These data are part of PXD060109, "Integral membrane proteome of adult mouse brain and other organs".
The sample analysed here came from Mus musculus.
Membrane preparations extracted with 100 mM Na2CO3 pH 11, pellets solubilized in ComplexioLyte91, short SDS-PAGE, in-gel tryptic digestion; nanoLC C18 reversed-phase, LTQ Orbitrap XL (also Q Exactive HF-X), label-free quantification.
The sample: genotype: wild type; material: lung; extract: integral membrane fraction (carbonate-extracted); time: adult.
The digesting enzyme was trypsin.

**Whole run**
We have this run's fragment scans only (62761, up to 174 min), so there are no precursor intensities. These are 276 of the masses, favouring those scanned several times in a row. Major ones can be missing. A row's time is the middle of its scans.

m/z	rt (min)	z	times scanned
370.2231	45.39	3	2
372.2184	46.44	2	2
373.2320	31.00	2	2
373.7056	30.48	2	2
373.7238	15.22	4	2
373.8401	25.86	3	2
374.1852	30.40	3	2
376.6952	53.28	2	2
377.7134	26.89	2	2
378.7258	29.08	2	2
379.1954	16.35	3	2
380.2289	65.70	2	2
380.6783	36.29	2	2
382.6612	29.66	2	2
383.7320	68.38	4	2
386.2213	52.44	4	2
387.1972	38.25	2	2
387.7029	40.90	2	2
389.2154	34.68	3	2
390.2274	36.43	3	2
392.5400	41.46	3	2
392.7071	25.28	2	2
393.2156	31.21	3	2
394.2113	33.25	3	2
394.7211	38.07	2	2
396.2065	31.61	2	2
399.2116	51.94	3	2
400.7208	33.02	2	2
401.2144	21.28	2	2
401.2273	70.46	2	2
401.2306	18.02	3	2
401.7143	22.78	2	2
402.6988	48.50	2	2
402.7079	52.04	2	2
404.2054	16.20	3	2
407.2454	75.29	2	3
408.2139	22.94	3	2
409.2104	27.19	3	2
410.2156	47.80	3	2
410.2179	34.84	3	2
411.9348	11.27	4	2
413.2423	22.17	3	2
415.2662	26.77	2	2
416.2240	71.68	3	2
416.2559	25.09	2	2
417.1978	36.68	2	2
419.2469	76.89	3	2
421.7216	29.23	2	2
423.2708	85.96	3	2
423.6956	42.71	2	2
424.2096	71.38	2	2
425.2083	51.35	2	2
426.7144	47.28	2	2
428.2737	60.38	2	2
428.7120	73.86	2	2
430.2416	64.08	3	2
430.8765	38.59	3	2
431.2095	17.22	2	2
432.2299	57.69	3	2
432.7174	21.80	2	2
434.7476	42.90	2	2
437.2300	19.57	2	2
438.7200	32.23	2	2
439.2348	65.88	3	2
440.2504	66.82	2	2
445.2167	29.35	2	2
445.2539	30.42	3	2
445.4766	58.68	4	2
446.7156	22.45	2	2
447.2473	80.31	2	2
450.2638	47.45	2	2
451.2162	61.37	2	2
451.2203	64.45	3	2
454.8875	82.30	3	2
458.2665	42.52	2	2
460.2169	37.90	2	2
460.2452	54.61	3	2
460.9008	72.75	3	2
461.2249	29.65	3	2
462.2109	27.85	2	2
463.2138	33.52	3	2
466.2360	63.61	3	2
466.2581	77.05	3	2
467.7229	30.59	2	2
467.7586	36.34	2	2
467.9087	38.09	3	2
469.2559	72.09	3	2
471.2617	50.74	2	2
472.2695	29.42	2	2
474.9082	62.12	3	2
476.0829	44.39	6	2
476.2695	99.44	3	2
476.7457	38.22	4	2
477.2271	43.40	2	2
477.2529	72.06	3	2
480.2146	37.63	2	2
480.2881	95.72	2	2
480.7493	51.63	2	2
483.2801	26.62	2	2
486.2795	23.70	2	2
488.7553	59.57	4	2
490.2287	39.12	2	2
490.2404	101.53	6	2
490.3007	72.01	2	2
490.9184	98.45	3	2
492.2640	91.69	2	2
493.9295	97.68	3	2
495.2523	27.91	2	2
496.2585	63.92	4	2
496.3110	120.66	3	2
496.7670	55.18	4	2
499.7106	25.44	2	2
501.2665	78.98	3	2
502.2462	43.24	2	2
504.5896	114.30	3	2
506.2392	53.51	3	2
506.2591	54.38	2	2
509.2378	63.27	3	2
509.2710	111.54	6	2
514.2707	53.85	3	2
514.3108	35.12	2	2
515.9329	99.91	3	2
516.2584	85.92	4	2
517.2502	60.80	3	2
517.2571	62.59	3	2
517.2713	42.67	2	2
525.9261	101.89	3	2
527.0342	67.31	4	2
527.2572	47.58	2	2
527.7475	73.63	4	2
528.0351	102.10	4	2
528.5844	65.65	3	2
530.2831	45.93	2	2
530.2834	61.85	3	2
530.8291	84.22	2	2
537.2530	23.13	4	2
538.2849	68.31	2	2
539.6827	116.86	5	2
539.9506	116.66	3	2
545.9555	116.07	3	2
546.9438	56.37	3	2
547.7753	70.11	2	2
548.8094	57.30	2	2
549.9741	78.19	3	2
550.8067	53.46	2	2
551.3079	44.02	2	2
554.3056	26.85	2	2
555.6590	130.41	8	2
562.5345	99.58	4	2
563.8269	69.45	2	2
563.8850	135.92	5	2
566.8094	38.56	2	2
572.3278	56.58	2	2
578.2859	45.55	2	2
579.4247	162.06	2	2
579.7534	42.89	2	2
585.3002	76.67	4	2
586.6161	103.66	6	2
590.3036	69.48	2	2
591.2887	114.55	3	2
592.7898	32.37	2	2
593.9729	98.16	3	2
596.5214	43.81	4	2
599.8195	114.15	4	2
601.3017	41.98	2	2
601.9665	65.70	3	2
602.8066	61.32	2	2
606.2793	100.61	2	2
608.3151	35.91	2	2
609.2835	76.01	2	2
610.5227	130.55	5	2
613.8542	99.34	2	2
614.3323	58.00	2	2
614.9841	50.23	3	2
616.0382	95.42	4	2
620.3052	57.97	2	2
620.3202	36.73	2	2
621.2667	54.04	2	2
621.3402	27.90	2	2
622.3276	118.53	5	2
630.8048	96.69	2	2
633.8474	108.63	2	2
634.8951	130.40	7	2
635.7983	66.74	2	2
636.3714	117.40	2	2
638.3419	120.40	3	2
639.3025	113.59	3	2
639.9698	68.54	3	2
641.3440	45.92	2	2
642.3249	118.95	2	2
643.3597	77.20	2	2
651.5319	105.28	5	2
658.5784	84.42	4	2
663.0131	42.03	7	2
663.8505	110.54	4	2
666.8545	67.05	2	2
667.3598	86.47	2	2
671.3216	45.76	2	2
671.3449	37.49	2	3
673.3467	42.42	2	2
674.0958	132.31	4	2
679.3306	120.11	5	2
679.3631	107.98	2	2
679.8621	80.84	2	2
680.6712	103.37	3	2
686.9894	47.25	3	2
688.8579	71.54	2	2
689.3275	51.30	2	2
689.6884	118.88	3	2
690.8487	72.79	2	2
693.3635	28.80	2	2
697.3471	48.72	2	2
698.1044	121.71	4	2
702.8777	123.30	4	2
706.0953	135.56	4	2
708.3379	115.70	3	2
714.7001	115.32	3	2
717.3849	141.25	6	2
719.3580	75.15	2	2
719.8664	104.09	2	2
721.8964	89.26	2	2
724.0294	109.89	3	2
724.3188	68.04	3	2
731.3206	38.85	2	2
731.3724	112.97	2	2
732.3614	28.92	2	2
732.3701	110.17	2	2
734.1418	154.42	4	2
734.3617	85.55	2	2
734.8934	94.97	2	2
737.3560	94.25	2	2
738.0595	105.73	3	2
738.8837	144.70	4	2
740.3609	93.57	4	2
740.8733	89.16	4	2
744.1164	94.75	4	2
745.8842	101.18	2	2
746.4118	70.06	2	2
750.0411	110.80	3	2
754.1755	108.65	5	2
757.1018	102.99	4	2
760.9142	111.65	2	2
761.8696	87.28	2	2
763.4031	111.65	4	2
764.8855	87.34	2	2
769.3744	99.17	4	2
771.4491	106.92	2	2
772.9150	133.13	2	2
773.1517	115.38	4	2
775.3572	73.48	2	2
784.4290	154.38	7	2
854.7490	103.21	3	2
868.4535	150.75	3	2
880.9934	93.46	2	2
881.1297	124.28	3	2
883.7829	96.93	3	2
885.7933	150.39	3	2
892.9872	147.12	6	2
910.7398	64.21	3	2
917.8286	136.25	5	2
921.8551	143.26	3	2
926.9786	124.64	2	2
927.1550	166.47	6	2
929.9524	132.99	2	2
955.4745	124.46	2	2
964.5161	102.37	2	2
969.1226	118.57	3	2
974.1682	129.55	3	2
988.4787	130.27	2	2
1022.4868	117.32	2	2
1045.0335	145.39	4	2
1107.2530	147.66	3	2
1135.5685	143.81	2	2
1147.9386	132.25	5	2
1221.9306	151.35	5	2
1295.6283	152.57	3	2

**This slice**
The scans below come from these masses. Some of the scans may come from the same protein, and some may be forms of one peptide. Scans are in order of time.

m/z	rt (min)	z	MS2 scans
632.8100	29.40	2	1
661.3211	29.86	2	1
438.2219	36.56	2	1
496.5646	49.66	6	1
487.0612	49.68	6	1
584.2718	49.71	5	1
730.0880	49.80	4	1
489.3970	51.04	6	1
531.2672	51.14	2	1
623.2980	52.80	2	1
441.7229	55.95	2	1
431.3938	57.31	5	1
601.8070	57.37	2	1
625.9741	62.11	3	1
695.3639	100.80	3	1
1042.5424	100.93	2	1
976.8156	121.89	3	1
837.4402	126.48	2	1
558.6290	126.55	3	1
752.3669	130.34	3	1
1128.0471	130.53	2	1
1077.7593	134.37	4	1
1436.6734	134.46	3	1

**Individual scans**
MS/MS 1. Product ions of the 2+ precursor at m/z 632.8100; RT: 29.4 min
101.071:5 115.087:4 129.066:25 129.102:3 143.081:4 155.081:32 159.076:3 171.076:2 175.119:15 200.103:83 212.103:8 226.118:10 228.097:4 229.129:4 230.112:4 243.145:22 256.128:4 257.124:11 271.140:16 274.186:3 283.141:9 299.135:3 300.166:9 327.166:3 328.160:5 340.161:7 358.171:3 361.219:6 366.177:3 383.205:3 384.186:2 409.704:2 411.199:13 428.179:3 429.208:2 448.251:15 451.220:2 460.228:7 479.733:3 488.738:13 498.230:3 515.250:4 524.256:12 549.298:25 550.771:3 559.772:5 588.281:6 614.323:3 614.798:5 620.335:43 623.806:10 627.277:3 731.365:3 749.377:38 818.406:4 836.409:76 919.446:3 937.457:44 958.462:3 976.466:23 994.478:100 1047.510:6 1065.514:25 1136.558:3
Candidates:
- AGAAGTSEATSSVR (0.99)
Protein: Basal cell adhesion molecule (Bcam, Q9R069)
Explained peaks: 175.119: y1 | 274.186: y2 | 361.219: y3 | 448.251: y4 | 549.298: y5 | 620.335: y6 | 749.377: y7 | 836.409: y8 | 937.457: y9 | 994.478: y10 | 1065.514: y11 | 1136.558: y12 | 129.066: b2 | 200.103: b3 | 271.140: b4 | 328.160: b5 | 429.208: b6 | 731.365: y7-H2O | 818.406: y8-H2O | 409.704: y8-H2O^2+ | 919.446: y9-H2O | 460.228: y9-H2O^2+ | 976.466: y10-H2O | 488.738: y10-H2O^2+ | 1047.510: y11-H2O | 524.256: y11-H2O^2+ | 559.772: y12-H2O^2+ | 588.281: y13-H2O^2+ | 411.199: b6-H2O | 498.230: b7-H2O | 627.277: b8-H2O | 101.071: a2 | 243.145: a4 | 300.166: a5 | 623.806: p-H2O^2+ | 115.087: int(AA-CO) | 143.081: int(AA) | 159.076: int(GT) | 212.103: int(AGT-H2O) | 230.112: int(AGT) | 257.124: int(GAAG)

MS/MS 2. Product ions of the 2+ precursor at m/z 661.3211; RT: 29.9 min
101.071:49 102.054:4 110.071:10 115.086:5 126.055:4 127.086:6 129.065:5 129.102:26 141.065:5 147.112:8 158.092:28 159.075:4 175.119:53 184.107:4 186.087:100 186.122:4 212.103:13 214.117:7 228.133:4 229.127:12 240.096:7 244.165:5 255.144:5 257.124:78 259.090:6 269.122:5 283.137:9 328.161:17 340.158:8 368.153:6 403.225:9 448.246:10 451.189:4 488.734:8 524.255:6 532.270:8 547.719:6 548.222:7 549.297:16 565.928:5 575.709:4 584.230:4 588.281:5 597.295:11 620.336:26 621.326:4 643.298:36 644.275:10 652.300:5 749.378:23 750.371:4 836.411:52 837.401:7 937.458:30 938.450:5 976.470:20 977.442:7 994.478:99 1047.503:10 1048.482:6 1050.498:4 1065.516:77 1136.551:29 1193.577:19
Against scan 1, the neutral mass is about 57.02 Da heavier. Recurring here: scan 1's y5, y6, y7, y8, y9, y10, y11 and y12. Shifted by that mass: scan 1's b2 to 186.087, b3 to 257.124, b4 to 328.161.
Candidates:
- (cam)-AGAAGTSEATSSVR (0.90)
Protein: Basal cell adhesion molecule (Bcam, Q9R069)
Explained peaks: 175.119: y1 | 549.297: y5 | 620.336: y6 | 749.378: y7 | 836.411: y8 | 937.458: y9 | 994.478: y10 | 1065.516: y11 | 1136.551: y12 | 1193.577: y13 | 597.295: y13^2+ | 129.065: b1 | 186.087: b2 | 257.124: b3 | 328.161: b4 | 532.270: y5-NH3 | 976.470: y10-H2O | 488.734: y10-H2O^2+ | 1047.503: y11-H2O | 1048.482: y11-NH3 | 524.255: y11-H2O^2+ | 588.281: y13-H2O^2+ | 101.071: a1 | 158.092: a2 | 229.127: a3 | 141.065: int(GT-H2O) | 159.075: int(GT) | 102.054: immonium E

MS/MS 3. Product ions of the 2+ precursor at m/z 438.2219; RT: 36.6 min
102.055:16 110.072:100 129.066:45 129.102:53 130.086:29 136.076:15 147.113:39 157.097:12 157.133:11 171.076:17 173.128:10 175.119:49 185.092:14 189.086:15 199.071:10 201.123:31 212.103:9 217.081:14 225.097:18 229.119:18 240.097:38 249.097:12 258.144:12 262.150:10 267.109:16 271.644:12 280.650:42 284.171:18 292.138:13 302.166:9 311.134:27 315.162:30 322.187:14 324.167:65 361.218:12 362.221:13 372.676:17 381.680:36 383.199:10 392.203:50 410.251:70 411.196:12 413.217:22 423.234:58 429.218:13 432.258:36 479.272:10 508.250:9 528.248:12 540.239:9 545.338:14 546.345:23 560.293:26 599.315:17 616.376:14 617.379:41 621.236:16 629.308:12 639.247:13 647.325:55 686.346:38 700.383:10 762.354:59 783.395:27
Candidates:
- LDSHTFR (0.99)
Protein: Basal cell adhesion molecule (Bcam, Q9R069)
Explained peaks: 175.119: y1 | 322.187: y2 | 423.234: y3 | 560.293: y4 | 280.650: y4^2+ | 647.325: y5 | 324.167: y5^2+ | 762.354: y6 | 381.680: y6^2+ | 229.119: b2 | 271.644: y4-H2O^2+ | 315.162: y5-H2O^2+ | 372.676: y6-H2O^2+ | 201.123: a2 | 429.218: p-H2O^2+ | 110.072: immonium H
Another precursor seems to contribute: DQHNGSLTDPSSVHEK, 4+, precursor 438.46. Ions: 147.113: y1 | 413.217: y3 | 599.315: y5 | 639.247: b6 | 686.346: y6 | 783.395: y7

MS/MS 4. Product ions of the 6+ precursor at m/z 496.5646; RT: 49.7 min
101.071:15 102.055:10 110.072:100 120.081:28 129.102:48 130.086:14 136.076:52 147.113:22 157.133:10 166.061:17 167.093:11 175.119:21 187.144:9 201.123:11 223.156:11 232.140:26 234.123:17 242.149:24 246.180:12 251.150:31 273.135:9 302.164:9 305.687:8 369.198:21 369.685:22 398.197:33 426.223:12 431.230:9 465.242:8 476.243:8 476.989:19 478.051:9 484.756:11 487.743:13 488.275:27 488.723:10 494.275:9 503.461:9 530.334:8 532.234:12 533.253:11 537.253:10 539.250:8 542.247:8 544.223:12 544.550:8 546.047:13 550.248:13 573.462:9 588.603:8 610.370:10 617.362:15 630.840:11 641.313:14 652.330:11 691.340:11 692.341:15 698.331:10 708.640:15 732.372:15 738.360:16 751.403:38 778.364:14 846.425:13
Candidates:
- LHKDDRDANFH(cam)C(cam)AAHYDLPSGQHGR (0.15)
- LHKDDRDANFHC(cam)AAH(cam)YDLPSGQHGR (0.15)
- none of these (0.70)
The doubt is over which residue is modified.
Protein: Basal cell adhesion molecule (Bcam, Q9R069), if the peptide is right
Explained peaks for the leading candidate: 175.119: y1 | 232.140: y2 | 369.198: y3 | 641.313: y6 | 738.360: y7 | 369.685: y7^2+ | 426.223: y8^2+ | 251.150: b2 | 494.275: b4 | 476.243: b8^2+ | 533.253: b9^2+ | 708.640: b17^3+ | 537.253: y5-NH3 | 223.156: a2 | 101.071: immonium Q | 110.072: immonium H | 120.081: immonium F | 136.076: immonium Y

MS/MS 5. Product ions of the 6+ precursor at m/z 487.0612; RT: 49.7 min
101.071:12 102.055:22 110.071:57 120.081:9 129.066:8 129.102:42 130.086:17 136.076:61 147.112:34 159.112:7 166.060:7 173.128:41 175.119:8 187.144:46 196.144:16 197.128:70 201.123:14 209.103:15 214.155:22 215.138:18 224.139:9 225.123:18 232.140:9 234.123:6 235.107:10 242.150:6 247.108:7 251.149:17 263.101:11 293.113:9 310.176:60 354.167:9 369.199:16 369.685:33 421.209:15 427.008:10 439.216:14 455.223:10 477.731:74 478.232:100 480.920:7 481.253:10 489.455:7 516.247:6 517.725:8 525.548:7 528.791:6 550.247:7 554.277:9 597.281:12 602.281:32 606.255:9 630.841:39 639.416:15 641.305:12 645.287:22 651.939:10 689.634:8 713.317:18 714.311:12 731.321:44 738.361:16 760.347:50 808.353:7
Candidates:
- LHKDDRDANFHC(cam)AAHYDLPSGQHGR (0.90)
Protein: Basal cell adhesion molecule (Bcam, Q9R069)
Explained peaks: 175.119: y1 | 232.140: y2 | 369.199: y3 | 554.277: y5 | 641.305: y6 | 738.361: y7 | 369.685: y7^2+ | 251.149: b2 | 689.634: b17^3+ | 101.071: immonium Q | 110.071: immonium H | 120.081: immonium F | 136.076: immonium Y

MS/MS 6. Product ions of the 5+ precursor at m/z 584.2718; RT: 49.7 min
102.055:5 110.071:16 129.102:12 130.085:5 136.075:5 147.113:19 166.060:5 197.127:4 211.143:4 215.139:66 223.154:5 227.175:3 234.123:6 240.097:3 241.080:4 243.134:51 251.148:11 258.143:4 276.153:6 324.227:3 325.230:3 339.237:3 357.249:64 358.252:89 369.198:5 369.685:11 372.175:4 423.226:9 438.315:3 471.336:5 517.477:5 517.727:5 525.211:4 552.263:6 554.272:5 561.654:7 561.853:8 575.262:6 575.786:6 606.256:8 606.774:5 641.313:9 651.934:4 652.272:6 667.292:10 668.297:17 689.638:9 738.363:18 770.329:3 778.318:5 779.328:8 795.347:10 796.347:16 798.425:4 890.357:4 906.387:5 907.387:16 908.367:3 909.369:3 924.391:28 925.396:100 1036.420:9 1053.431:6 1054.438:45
Same neutral mass as scan 5, at another charge and at about the same time. Recurring here: that scan's b2, b17^3+, y3, y5, y6, y7 and y7^2+.
Candidates:
- LHKDDRDANFHC(cam)AAHYDLPSGQHGR (0.90)
Protein: Basal cell adhesion molecule (Bcam, Q9R069)
Explained peaks: 369.198: y3 | 554.272: y5 | 641.313: y6 | 738.363: y7 | 369.685: y7^2+ | 561.654: y24^5+ | 251.148: b2 | 689.638: b17^3+ | 223.154: a2 | 110.071: immonium H | 136.075: immonium Y | 561.853: y24^5+ isotope
Another precursor seems to contribute: LEEQDEFEK, 2+, precursor 583.76. Ions: 147.113: y1 | 243.134: b2 | 276.153: y2 | 372.175: b3 | 423.226: y3 | 552.263: y4 | 667.292: y5 | 795.347: y6 | 924.391: y7 | 1053.431: y8

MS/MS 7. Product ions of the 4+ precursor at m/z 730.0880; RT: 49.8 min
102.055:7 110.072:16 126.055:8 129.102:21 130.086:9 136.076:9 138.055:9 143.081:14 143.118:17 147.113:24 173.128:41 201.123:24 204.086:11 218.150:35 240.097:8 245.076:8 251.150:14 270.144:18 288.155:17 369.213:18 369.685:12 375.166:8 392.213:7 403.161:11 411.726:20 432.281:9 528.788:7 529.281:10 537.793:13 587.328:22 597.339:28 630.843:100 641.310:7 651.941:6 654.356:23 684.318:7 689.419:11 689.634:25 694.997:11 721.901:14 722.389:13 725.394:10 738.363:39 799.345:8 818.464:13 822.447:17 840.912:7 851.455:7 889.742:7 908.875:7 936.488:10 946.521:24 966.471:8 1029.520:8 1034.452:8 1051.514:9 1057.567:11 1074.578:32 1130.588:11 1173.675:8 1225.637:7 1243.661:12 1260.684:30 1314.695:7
The same neutral mass as scan 6, at another charge and at about the same time. The peaks in common include that scan's b2, b17^3+, y6, y7 and y7^2+.
Candidates:
- LHKDDRDANFHC(cam)AAHYDLPSGQHGR (0.60)
- none of these (0.40)
Protein: Basal cell adhesion molecule (Bcam, Q9R069), if the peptide is right
Explained peaks: 641.310: y6 | 738.363: y7 | 369.685: y7^2+ | 851.455: y8 | 966.471: y9 | 251.150: b2 | 689.634: b17^3+ | 110.072: immonium H | 136.076: immonium Y
Another precursor seems to contribute: SISVQQEKETIAK, 2+, precursor 730.90. Ions: 147.113: y1 | 201.123: b2 | 218.150: y2 | 288.155: b3 | 432.281: y4 | 689.419: y6 | 818.464: y7 | 946.521: y8 | 1029.520: b9 | 1074.578: y9 | 1260.684: y11 | 1314.695: b12

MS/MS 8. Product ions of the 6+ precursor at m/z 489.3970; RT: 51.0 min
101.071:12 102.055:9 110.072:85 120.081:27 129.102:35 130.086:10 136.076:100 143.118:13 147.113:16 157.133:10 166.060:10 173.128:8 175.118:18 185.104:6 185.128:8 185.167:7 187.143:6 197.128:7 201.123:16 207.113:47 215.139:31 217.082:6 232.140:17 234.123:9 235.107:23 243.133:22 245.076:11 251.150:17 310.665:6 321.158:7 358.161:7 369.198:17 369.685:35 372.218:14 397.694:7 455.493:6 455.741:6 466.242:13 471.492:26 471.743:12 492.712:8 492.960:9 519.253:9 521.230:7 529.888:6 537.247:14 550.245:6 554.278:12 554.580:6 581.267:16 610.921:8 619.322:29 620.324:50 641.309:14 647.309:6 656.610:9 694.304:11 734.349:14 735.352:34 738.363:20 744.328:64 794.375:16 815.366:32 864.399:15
Candidates:
- LHKDDRDANFHC(pam)AAHYDLPSGQHGR (0.30)
- none of these (0.70)
Protein: Basal cell adhesion molecule (Bcam, Q9R069), if the peptide is right
Explained peaks: 175.118: y1 | 232.140: y2 | 369.198: y3 | 185.104: y3^2+ | 554.278: y5 | 641.309: y6 | 321.158: y6^2+ | 738.363: y7 | 369.685: y7^2+ | 251.150: b2 | 694.304: b17^3+ | 537.247: y5-NH3 | 101.071: immonium Q | 110.072: immonium H | 120.081: immonium F | 136.076: immonium Y

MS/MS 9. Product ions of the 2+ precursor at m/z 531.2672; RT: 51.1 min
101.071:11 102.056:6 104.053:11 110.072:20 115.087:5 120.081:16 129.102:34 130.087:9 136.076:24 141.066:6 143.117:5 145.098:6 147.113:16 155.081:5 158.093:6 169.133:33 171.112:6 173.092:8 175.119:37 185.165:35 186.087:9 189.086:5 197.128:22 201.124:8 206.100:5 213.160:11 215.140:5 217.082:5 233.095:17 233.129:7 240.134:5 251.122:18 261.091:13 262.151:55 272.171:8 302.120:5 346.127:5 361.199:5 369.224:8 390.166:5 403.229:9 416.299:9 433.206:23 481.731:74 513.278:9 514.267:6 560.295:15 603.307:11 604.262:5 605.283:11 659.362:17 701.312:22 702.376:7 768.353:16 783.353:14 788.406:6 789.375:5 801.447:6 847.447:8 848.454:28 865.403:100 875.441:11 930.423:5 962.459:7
Candidates:
- VPPYEVDSR (0.99)
Protein: Basal cell adhesion molecule (Bcam, Q9R069)
Explained peaks: 175.119: y1 | 262.151: y2 | 605.283: y5 | 768.353: y6 | 865.403: y7 | 433.206: y7^2+ | 962.459: y8 | 481.731: y8^2+ | 197.128: b2 | 158.093: y1-NH3 | 169.133: a2 | 390.166: int(PYE) | 604.262: int(PYEVD) | 701.312: int(PPYEVD) | 102.056: immonium E | 136.076: immonium Y

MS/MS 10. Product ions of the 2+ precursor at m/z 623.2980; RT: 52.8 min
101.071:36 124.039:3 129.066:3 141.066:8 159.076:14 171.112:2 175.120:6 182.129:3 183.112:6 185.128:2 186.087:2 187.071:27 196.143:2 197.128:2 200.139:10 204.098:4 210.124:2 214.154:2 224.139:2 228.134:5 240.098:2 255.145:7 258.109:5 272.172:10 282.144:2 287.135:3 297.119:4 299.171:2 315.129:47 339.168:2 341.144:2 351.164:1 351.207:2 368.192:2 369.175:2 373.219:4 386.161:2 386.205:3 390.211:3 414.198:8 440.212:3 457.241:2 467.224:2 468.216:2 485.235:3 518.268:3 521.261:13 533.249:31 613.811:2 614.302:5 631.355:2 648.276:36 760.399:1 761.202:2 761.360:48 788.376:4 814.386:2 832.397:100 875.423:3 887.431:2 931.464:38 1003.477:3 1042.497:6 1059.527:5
Candidates:
- GEQVALDC(cam)TPR (0.99)
Protein: Basal cell adhesion molecule (Bcam, Q9R069)
Explained peaks: 175.120: y1 | 272.172: y2 | 373.219: y3 | 533.249: y4 | 648.276: y5 | 761.360: y6 | 832.397: y7 | 931.464: y8 | 1059.527: y9 | 187.071: b2 | 315.129: b3 | 414.198: b4 | 485.235: b5 | 255.145: y2-NH3 | 814.386: y7-H2O | 1042.497: y9-NH3 | 521.261: y9-H2O^2+ | 297.119: b3-H2O | 467.224: b5-H2O | 159.076: a2 | 287.135: a3 | 386.205: a4 | 457.241: a5 | 171.112: int(VA) | 185.128: int(AL) | 200.139: int(QV-CO) | 228.134: int(QV) | 240.098: int(EQ-H2O) | 258.109: int(EQ) | 299.171: int(QVA) | 101.071: immonium Q
Another precursor seems to contribute: QLQDELQSQR, 2+, precursor 622.81. Ions: 390.211: y3 | 518.268: y4 | 631.355: y5 | 760.399: y6 | 875.423: y7 | 1003.477: y8

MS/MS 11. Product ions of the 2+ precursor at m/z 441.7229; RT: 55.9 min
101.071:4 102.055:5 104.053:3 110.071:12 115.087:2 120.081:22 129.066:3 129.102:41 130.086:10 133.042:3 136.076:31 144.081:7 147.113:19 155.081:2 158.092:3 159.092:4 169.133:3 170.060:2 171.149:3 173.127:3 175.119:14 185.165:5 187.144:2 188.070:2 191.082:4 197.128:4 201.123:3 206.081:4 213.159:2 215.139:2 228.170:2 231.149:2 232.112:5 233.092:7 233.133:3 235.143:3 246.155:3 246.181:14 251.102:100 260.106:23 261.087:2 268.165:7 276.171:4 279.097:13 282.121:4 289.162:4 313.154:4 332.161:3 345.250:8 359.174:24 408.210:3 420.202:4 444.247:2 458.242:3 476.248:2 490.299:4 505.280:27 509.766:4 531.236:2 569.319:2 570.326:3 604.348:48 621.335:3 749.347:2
Candidates:
- DYVC(cam)VVK (0.99)
Protein: Basal cell adhesion molecule (Bcam, Q9R069)
Explained peaks: 147.113: y1 | 246.181: y2 | 345.250: y3 | 505.280: y4 | 604.348: y5 | 279.097: b2 | 129.102: y1-H2O | 130.086: y1-NH3 | 228.170: y2-H2O | 261.087: b2-H2O | 251.102: a2 | 232.112: int(VC(cam)-CO) | 260.106: int(VC(cam)) | 359.174: int(VC(cam)V) | 458.242: int(VC(cam)VV) | 133.042: immonium C(cam) | 136.076: immonium Y

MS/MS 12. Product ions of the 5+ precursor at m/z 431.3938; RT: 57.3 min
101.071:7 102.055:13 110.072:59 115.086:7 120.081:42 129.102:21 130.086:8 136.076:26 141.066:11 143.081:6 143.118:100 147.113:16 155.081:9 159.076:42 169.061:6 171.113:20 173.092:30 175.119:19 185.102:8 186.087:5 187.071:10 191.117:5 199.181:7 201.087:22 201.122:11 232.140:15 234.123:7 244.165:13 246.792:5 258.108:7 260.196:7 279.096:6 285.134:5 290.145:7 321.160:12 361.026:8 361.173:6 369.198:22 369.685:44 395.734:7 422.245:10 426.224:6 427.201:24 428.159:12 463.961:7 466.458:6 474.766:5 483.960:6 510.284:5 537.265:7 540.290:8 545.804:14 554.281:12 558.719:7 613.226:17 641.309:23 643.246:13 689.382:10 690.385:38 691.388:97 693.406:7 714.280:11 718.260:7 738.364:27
Against scan 6, this peptide measures about 764.39 Da lighter. Shared peaks include that scan's y3, y5, y6, y7 and y7^2+.
Candidates:
- DANFHC(cam)AAHYDLPSGQHGR (0.90)
Protein: Basal cell adhesion molecule (Bcam, Q9R069)
Explained peaks: 175.119: y1 | 232.140: y2 | 369.198: y3 | 185.102: y3^2+ | 554.281: y5 | 641.309: y6 | 321.160: y6^2+ | 738.364: y7 | 369.685: y7^2+ | 246.792: y7^3+ | 426.224: y8^2+ | 187.071: b2 | 361.173: y7-NH3^2+ | 169.061: b2-H2O | 643.246: b11-NH3^2+ | 159.076: a2 | 101.071: immonium Q | 110.072: immonium H | 120.081: immonium F | 136.076: immonium Y

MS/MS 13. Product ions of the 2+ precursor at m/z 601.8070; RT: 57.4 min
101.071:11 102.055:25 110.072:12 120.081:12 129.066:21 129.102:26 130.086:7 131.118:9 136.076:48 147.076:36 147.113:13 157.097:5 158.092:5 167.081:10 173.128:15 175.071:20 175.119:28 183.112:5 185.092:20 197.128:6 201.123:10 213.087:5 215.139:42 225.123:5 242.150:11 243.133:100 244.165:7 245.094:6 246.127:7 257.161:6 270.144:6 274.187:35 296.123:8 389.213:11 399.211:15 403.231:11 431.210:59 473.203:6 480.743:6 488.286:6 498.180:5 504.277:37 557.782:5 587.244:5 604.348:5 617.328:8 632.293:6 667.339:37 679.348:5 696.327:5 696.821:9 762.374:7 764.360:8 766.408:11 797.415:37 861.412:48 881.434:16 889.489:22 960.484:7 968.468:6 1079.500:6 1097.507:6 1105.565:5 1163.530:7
Candidates:
- LEVPM(ox)EVNQK (0.99)
Protein: Basal cell adhesion molecule (Bcam, Q9R069)
Explained peaks: 147.113: y1 | 389.213: y3 | 488.286: y4 | 617.328: y5 | 764.360: y6 | 861.412: y7 | 431.210: y7^2+ | 960.484: y8 | 480.743: y8^2+ | 243.133: b2 | 129.102: y1-H2O | 130.086: y1-NH3 | 257.161: y2-H2O | 797.415: y7-CH4SO | 399.211: y7-CH4SO^2+ | 225.123: b2-H2O | 215.139: a2 | 473.203: int(EVPM(ox)) | 101.071: immonium Q | 102.055: immonium E

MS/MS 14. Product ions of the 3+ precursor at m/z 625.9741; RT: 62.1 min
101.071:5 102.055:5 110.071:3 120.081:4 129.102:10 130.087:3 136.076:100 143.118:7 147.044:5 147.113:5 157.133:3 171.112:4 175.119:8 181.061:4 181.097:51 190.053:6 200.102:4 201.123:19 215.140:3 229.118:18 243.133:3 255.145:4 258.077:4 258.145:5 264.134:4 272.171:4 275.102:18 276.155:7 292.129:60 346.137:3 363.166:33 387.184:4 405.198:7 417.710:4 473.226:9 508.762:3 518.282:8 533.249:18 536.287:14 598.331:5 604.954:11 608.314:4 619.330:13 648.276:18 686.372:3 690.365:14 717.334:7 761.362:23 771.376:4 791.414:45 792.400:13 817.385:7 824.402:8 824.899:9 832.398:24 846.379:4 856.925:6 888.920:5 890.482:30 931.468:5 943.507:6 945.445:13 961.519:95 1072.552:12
Relative to scan 10, this peptide measures about 630.32 Da heavier. Recurring here: that scan's y1, y2, y4, y5, y6, y7 and y8. Shifted by that mass: that scan's b2 to 817.385 (b7 here), b3 to 945.445 (b8 here).
Candidates:
- VEVM(ox)RGEQVALDC(cam)TPR (0.99)
Protein: Basal cell adhesion molecule (Bcam, Q9R069)
Explained peaks: 175.119: y1 | 272.171: y2 | 533.249: y4 | 648.276: y5 | 761.362: y6 | 832.398: y7 | 931.468: y8 | 824.402: y14^2+ | 888.920: y15^2+ | 229.118: b2 | 817.385: b7 | 945.445: b8 | 473.226: b8^2+ | 255.145: y2-NH3 | 792.400: y14-CH4SO^2+ | 856.925: y15-CH4SO^2+ | 201.123: a2 | 101.071: immonium Q | 102.055: immonium E | 824.899: y14^2+ isotope

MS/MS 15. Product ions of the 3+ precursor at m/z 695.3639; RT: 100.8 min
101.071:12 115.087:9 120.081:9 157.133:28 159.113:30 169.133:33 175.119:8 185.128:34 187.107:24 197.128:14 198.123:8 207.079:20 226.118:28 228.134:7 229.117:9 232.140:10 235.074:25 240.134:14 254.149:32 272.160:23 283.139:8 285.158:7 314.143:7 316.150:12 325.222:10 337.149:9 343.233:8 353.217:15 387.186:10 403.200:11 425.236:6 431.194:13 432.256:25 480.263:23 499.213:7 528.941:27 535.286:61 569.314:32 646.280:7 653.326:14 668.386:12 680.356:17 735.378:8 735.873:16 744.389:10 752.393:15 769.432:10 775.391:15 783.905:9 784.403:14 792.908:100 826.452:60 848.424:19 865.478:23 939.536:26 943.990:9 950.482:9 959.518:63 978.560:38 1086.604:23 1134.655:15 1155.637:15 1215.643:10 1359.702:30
Candidates:
- LASVEPQGSEFLGTVHSLGR (0.99)
Protein: Basal cell adhesion molecule (Bcam, Q9R069)
Explained peaks: 175.119: y1 | 232.140: y2 | 432.256: y4 | 569.314: y5 | 285.158: y5^2+ | 668.386: y6 | 769.432: y7 | 826.452: y8 | 939.536: y9 | 1086.604: y10 | 1215.643: y11 | 1359.702: y13 | 680.356: y13^2+ | 744.389: y14^2+ | 792.908: y15^2+ | 950.482: y18^2+ | 185.128: b2 | 272.160: b3 | 735.378: y14-H2O^2+ | 735.873: y14-NH3^2+ | 783.905: y15-H2O^2+ | 784.403: y15-NH3^2+ | 848.424: y16-H2O^2+ | 254.149: b3-H2O | 353.217: b4-H2O | 157.133: a2 | 159.113: int(SV-CO) | 187.107: int(SV) | 198.123: int(PQ-CO) | 226.118: int(PQ) | 229.117: int(VE) | 283.139: int(PQG) | 316.150: int(SVE) | 387.186: int(ASVE) | 499.213: int(PQGSE) | 646.280: int(PQGSEF) | 101.071: immonium Q | 120.081: immonium F
Another precursor seems to contribute: M(ox)SPVPDLVPGSFK, 2+, precursor 695.36. Ions: 235.074: b2 | 431.194: b4 | 535.286: y5 | 959.518: y9 | 1155.637: y11

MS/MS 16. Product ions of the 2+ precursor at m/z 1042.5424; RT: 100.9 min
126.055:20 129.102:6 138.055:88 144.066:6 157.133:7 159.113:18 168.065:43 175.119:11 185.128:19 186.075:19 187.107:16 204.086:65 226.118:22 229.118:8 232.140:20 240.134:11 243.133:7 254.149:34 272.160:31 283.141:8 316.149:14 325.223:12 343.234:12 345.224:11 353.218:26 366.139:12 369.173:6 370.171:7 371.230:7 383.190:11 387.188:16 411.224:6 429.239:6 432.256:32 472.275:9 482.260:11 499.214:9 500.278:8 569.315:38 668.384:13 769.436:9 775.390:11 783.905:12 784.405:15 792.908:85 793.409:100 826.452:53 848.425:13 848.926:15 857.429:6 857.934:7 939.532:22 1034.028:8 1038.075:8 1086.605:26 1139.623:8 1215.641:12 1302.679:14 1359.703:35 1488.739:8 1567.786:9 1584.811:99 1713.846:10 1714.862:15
Same neutral mass as scan 15, in a different charge state and at about the same time. Shared peaks include scan 15's y6, y7, y8, y9, y10, y11, y13 and y15^2+.
Candidates:
- LASVEPQGSEFLGTVHSLGR (0.99)
Protein: Basal cell adhesion molecule (Bcam, Q9R069)
Explained peaks: 175.119: y1 | 232.140: y2 | 345.224: y3 | 432.256: y4 | 569.315: y5 | 668.384: y6 | 769.436: y7 | 826.452: y8 | 939.532: y9 | 1086.605: y10 | 1215.641: y11 | 1302.679: y12 | 1359.703: y13 | 1584.811: y15 | 792.908: y15^2+ | 1713.846: y16 | 857.429: y16^2+ | 185.128: b2 | 272.160: b3 | 371.230: b4 | 1567.786: y15-NH3 | 783.905: y15-H2O^2+ | 848.425: y16-H2O^2+ | 254.149: b3-H2O | 353.218: b4-H2O | 482.260: b5-H2O | 157.133: a2 | 343.234: a4 | 1034.028: p-NH3^2+ | 159.113: int(SV-CO) | 187.107: int(SV) | 226.118: int(PQ) | 229.118: int(VE) | 283.141: int(PQG) | 316.149: int(SVE) | 370.171: int(PQGS) | 387.188: int(ASVE) | 499.214: int(PQGSE) | 784.405: y15-H2O^2+ isotope | 793.409: y15^2+ isotope | 848.926: y16-H2O^2+ isotope | 857.934: y16^2+ isotope | 1714.862: y16 isotope

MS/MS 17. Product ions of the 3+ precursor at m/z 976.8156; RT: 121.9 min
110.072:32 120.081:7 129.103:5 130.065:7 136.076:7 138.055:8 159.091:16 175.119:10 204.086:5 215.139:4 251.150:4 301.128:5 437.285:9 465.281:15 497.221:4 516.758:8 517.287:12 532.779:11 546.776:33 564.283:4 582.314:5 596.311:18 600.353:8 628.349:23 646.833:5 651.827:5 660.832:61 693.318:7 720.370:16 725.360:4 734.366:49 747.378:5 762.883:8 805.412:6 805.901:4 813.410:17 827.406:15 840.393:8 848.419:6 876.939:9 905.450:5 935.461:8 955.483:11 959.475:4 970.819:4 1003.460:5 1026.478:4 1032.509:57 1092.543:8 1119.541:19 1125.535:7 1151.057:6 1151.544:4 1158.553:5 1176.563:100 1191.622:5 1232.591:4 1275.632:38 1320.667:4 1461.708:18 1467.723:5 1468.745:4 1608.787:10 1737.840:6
Candidates:
- LTLHYPTEHVEFWVGSPSTTEGWVR (0.99)
Protein: Basal cell adhesion molecule (Bcam, Q9R069)
Explained peaks: 175.119: y1 | 517.287: y4 | 747.378: y6 | 848.419: y7 | 935.461: y8 | 1032.509: y9 | 516.758: y9^2+ | 1119.541: y10 | 1176.563: y11 | 1275.632: y12 | 1461.708: y13 | 1608.787: y14 | 1151.057: y20^2+ | 1232.591: y21^2+ | 215.139: b2 | 465.281: b4 | 628.349: b5 | 955.483: b8 | 1092.543: b9 | 546.776: b9^2+ | 1191.622: b10 | 596.311: b10^2+ | 1320.667: b11 | 660.832: b11^2+ | 1467.723: b12 | 734.366: b12^2+ | 827.406: b13^2+ | 876.939: b14^2+ | 905.450: b15^2+ | 1158.553: y11-H2O | 651.827: b11-H2O^2+ | 725.360: b12-H2O^2+ | 437.285: a4 | 600.353: a5 | 970.819: p-H2O^3+ | 251.150: int(LH) | 301.128: int(HY) | 693.318: int(PTEHVE) | 110.072: immonium H | 120.081: immonium F | 136.076: immonium Y | 159.091: immonium W

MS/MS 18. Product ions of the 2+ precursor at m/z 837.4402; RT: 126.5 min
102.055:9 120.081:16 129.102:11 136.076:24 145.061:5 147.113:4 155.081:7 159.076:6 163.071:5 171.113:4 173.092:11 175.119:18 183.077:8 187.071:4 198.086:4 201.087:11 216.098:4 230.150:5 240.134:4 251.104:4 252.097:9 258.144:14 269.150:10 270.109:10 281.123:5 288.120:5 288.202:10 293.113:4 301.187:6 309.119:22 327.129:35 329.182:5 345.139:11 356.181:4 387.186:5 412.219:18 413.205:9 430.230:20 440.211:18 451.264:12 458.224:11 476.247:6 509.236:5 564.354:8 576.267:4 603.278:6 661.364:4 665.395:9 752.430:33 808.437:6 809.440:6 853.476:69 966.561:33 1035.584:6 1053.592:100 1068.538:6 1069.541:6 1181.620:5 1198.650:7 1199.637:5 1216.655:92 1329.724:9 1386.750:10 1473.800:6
Candidates:
- EASGLYSLTSTLYLR (0.99)
Protein: Basal cell adhesion molecule (Bcam, Q9R069)
Explained peaks: 175.119: y1 | 288.202: y2 | 451.264: y3 | 564.354: y4 | 665.395: y5 | 752.430: y6 | 853.476: y7 | 966.561: y8 | 1053.592: y9 | 1216.655: y10 | 1329.724: y11 | 1386.750: y12 | 1473.800: y13 | 201.087: b2 | 288.120: b3 | 345.139: b4 | 458.224: b5 | 1035.584: y9-H2O | 1198.650: y10-H2O | 1199.637: y10-NH3 | 183.077: b2-H2O | 270.109: b3-H2O | 327.129: b4-H2O | 440.211: b5-H2O | 603.278: b6-H2O | 102.055: a1 | 173.092: a2 | 430.230: a5 | 145.061: int(SG) | 159.076: int(AS) | 171.113: int(GL) | 198.086: int(ASG-H2O) | 216.098: int(ASG) | 240.134: int(SGL-H2O) | 251.104: int(YS) | 258.144: int(SGL) | 329.182: int(ASGL) | 136.076: immonium Y

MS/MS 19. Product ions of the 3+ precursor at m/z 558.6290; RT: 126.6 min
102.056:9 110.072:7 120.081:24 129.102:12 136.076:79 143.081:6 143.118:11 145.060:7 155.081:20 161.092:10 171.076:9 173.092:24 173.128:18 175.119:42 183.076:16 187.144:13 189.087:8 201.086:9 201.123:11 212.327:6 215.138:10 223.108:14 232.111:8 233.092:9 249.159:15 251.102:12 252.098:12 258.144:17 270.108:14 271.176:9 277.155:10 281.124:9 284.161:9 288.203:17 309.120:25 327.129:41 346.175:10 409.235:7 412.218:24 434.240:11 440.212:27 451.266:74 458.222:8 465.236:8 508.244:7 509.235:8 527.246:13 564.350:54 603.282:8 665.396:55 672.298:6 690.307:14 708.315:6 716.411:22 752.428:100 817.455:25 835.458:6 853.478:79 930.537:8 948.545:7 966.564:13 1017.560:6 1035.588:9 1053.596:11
Same neutral mass as scan 18, at another charge and at about the same time. Shared peaks include scan 18's y2, y3, y4, y5, y6, y7, y8 and y9.
Candidates:
- EASGLYSLTSTLYLR (0.99)
Protein: Basal cell adhesion molecule (Bcam, Q9R069)
Explained peaks: 175.119: y1 | 288.203: y2 | 451.266: y3 | 564.350: y4 | 665.396: y5 | 752.428: y6 | 853.478: y7 | 966.564: y8 | 1053.596: y9 | 201.086: b2 | 458.222: b5 | 708.315: b7 | 271.176: y2-NH3 | 434.240: y3-NH3 | 835.458: y7-H2O | 948.545: y8-H2O | 1035.588: y9-H2O | 183.076: b2-H2O | 270.108: b3-H2O | 327.129: b4-H2O | 440.212: b5-H2O | 603.282: b6-H2O | 690.307: b7-H2O | 102.056: a1 | 173.092: a2 | 145.060: int(SG) | 161.092: int(TS-CO) | 171.076: int(TS-H2O) | 173.128: int(SL-CO) | 187.144: int(LT-CO) | 189.087: int(TS) | 201.123: int(SL) | 215.138: int(LT) | 223.108: int(YS-CO) | 233.092: int(YS-H2O) | 249.159: int(LY-CO) | 251.102: int(YS) | 258.144: int(SGL) | 277.155: int(LY) | 465.236: int(YSLT) | 136.076: immonium Y

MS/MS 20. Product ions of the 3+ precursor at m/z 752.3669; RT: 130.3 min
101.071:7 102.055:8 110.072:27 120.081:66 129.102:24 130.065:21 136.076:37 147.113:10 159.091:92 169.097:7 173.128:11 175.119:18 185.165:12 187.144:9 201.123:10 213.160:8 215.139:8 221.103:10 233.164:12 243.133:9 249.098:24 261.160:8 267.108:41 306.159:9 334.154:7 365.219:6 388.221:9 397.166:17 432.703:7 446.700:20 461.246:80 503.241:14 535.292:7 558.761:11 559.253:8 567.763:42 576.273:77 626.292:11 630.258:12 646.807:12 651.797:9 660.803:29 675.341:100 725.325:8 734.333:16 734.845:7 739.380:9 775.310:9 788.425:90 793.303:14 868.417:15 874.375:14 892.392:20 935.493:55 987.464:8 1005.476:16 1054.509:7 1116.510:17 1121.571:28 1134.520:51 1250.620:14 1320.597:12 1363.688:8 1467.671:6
Candidates:
- EHPEHYVLEWFLVDGTGAR (0.99)
Protein: Basal cell adhesion molecule (Bcam, Q9R069)
Explained peaks: 175.119: y1 | 461.246: y5 | 576.273: y6 | 675.341: y7 | 788.425: y8 | 935.493: y9 | 1121.571: y10 | 1250.620: y11 | 1363.688: y12 | 267.108: b2 | 630.258: b5 | 397.166: b6^2+ | 892.392: b7 | 446.700: b7^2+ | 1005.476: b8 | 503.241: b8^2+ | 1134.520: b9 | 567.763: b9^2+ | 1320.597: b10 | 660.803: b10^2+ | 1467.671: b11 | 734.333: b11^2+ | 249.098: b2-H2O | 775.310: b6-H2O | 874.375: b7-H2O | 987.464: b8-H2O | 1116.510: b9-H2O | 558.761: b9-H2O^2+ | 651.797: b10-H2O^2+ | 725.325: b11-H2O^2+ | 102.055: a1 | 185.165: int(VL-CO) | 213.160: int(VL) | 215.139: int(LE-CO) | 233.164: int(FL-CO) | 243.133: int(LE) | 261.160: int(FL) | 306.159: int(WF-CO) | 334.154: int(WF) | 626.292: int(PEHYV) | 739.380: int(PEHYVL) | 110.072: immonium H | 120.081: immonium F | 136.076: immonium Y | 159.091: immonium W

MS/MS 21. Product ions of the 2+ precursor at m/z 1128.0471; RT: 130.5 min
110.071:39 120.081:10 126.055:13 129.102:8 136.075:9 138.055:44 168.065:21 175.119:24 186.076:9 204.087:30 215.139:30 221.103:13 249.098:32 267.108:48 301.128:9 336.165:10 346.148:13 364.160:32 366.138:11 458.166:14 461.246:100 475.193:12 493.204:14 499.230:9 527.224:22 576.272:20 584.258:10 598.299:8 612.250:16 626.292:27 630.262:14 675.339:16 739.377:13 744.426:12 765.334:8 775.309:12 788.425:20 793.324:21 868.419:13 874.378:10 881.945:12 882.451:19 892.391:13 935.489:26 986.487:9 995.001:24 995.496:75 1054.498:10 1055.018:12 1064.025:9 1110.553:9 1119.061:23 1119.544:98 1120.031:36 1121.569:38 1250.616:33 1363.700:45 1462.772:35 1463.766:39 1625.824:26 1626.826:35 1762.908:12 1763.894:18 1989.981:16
Same neutral mass as scan 20, at another charge and at about the same time. Recurring here: that scan's y5, y6, y7, y8, y9, y10, y11 and y12.
Candidates:
- EHPEHYVLEWFLVDGTGAR (0.99)
Protein: Basal cell adhesion molecule (Bcam, Q9R069)
Explained peaks: 175.119: y1 | 461.246: y5 | 576.272: y6 | 675.339: y7 | 788.425: y8 | 935.489: y9 | 1121.569: y10 | 1250.616: y11 | 1363.700: y12 | 1462.772: y13 | 1625.824: y14 | 1762.908: y15 | 881.945: y15^2+ | 995.001: y17^2+ | 267.108: b2 | 364.160: b3 | 493.204: b4 | 630.262: b5 | 793.324: b6 | 892.391: b7 | 986.487: y17-NH3^2+ | 1055.018: y18-NH3^2+ | 249.098: b2-H2O | 346.148: b3-H2O | 475.193: b4-H2O | 612.250: b5-H2O | 775.309: b6-H2O | 874.378: b7-H2O | 336.165: a3 | 765.334: a6 | 1119.544: p-NH3^2+ | 301.128: int(HY) | 527.224: int(PEHY) | 626.292: int(PEHYV) | 739.377: int(PEHYVL) | 110.071: immonium H | 120.081: immonium F | 136.075: immonium Y | 882.451: y15^2+ isotope | 1463.766: y13 isotope | 1626.826: y14 isotope

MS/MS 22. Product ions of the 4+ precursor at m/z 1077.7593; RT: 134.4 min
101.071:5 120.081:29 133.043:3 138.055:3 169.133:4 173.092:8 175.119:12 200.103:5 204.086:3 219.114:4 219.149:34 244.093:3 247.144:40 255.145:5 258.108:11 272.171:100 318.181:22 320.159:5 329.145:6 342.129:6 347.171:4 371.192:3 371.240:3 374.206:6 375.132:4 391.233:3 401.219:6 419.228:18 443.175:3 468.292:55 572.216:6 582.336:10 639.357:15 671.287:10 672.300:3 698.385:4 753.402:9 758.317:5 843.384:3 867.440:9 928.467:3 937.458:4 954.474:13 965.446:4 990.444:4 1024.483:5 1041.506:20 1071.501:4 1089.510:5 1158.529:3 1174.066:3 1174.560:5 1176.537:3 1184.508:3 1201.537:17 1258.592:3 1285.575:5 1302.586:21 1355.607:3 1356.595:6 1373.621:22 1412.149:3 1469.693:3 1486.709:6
Candidates:
- VFATPEDTEVSPNKGTLSVMDQFAQEIATC(cam)SSNNGNPVPR (0.99)
Protein: Basal cell adhesion molecule (Bcam, Q9R069)
Explained peaks: 175.119: y1 | 272.171: y2 | 371.240: y3 | 468.292: y4 | 582.336: y5 | 639.357: y6 | 753.402: y7 | 867.440: y8 | 954.474: y9 | 1041.506: y10 | 1201.537: y11 | 1302.586: y12 | 1373.621: y13 | 1486.709: y14 | 247.144: b2 | 318.181: b3 | 419.228: b4 | 990.444: b9 | 1089.510: b10 | 1176.537: b11 | 937.458: b18^2+ | 1174.066: b22^2+ | 255.145: y2-NH3 | 1024.483: y10-NH3 | 1184.508: y11-NH3 | 1355.607: y13-H2O | 1356.595: y13-NH3 | 401.219: b4-H2O | 843.384: b8-H2O | 1071.501: b10-H2O | 1158.529: b11-H2O | 219.149: a2 | 391.233: a4 | 173.092: int(AT) | 200.103: int(AQ) | 219.114: int(FA) | 244.093: int(DQ) | 258.108: int(QE) | 320.159: int(FAT) | 329.145: int(AQE) | 342.129: int(PED) | 347.171: int(QFA) | 371.192: int(QEI) | 375.132: int(MDQ) | 443.175: int(TPED) | 572.216: int(PEDTE) | 671.287: int(PEDTEV) | 101.071: immonium Q | 120.081: immonium F | 133.043: immonium C(cam) | 1174.560: b22^2+ isotope

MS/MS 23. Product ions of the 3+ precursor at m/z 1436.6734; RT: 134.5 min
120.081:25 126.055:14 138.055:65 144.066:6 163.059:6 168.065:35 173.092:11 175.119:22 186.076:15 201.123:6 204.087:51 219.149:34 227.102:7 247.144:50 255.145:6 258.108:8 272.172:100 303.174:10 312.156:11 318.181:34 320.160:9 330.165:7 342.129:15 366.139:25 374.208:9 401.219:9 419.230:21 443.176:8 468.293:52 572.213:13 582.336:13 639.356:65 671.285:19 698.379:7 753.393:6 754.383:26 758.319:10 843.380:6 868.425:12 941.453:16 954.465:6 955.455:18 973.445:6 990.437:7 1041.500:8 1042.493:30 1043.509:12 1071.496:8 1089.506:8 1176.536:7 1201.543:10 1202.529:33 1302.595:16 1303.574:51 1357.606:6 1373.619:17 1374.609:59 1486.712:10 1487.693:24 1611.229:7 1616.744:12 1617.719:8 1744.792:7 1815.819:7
Same neutral mass as scan 22, at another charge and at about the same time. Shared peaks include that scan's y6, y7, y9, y10, y11, y12, y13 and y14.
Candidates:
- VFATPEDTEVSPNKGTLSVMDQFAQEIATC(cam)SSNNGNPVPR (0.90)
Protein: Basal cell adhesion molecule (Bcam, Q9R069)
Explained peaks: 175.119: y1 | 272.172: y2 | 468.293: y4 | 582.336: y5 | 639.356: y6 | 753.393: y7 | 954.465: y9 | 1041.500: y10 | 1201.543: y11 | 1302.595: y12 | 1373.619: y13 | 1486.712: y14 | 247.144: b2 | 318.181: b3 | 419.230: b4 | 990.437: b9 | 1089.506: b10 | 1176.536: b11 | 255.145: y2-NH3 | 401.219: b4-H2O | 843.380: b8-H2O | 1071.496: b10-H2O | 1043.509: b20-H2O^2+ | 219.149: a2 | 173.092: int(AT) | 201.123: int(LS) | 227.102: int(PE) | 258.108: int(QE) | 312.156: int(TEV-H2O) | 320.160: int(FAT) | 330.165: int(TEV) | 342.129: int(PED) | 443.176: int(TPED) | 671.285: int(PEDTEV) | 120.081: immonium F

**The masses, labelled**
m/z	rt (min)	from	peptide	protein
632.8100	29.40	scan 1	AGAAGTSEATSSVR	Bcam
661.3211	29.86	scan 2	(cam)-AGAAGTSEATSSVR	Bcam
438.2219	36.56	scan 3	LDSHTFR	Bcam
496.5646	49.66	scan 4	LHKDDRDANFH(cam)C(cam)AAHYDLPSGQHGR (only a guess)	Bcam, if the peptide is right
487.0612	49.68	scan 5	LHKDDRDANFHC(cam)AAHYDLPSGQHGR	Bcam
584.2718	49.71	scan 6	LHKDDRDANFHC(cam)AAHYDLPSGQHGR	Bcam
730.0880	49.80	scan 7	LHKDDRDANFHC(cam)AAHYDLPSGQHGR (uncertain)	Bcam, if the peptide is right
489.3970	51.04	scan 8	LHKDDRDANFHC(pam)AAHYDLPSGQHGR (only a guess)	Bcam, if the peptide is right
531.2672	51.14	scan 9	VPPYEVDSR	Bcam
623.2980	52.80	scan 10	GEQVALDC(cam)TPR	Bcam
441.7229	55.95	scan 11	DYVC(cam)VVK	Bcam
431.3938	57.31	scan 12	DANFHC(cam)AAHYDLPSGQHGR	Bcam
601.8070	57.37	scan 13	LEVPM(ox)EVNQK	Bcam
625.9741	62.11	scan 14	VEVM(ox)RGEQVALDC(cam)TPR	Bcam
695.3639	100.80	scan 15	LASVEPQGSEFLGTVHSLGR	Bcam
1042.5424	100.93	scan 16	LASVEPQGSEFLGTVHSLGR	Bcam
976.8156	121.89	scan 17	LTLHYPTEHVEFWVGSPSTTEGWVR	Bcam
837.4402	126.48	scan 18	EASGLYSLTSTLYLR	Bcam
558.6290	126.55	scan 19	EASGLYSLTSTLYLR	Bcam
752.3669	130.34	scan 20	EHPEHYVLEWFLVDGTGAR	Bcam
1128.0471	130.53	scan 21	EHPEHYVLEWFLVDGTGAR	Bcam
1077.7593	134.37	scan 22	VFATPEDTEVSPNKGTLSVMDQFAQEIATC(cam)SSNNGNPVPR	Bcam
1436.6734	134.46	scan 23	VFATPEDTEVSPNKGTLSVMDQFAQEIATC(cam)SSNNGNPVPR	Bcam

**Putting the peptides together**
- Scans 1, 2, 3, 5, 6, 9, 10, 11, 12, 13, 14, 15, 16, 17, 18, 19, 20, 21, 22 and 23: 14 peptides of Basal cell adhesion molecule (Bcam, Q9R069). These scans cover residues 35-69, 72-100, 115-175, 185-194 and 204-275 of its 622 residues. Scans 4, 7 and 8 may belong here too.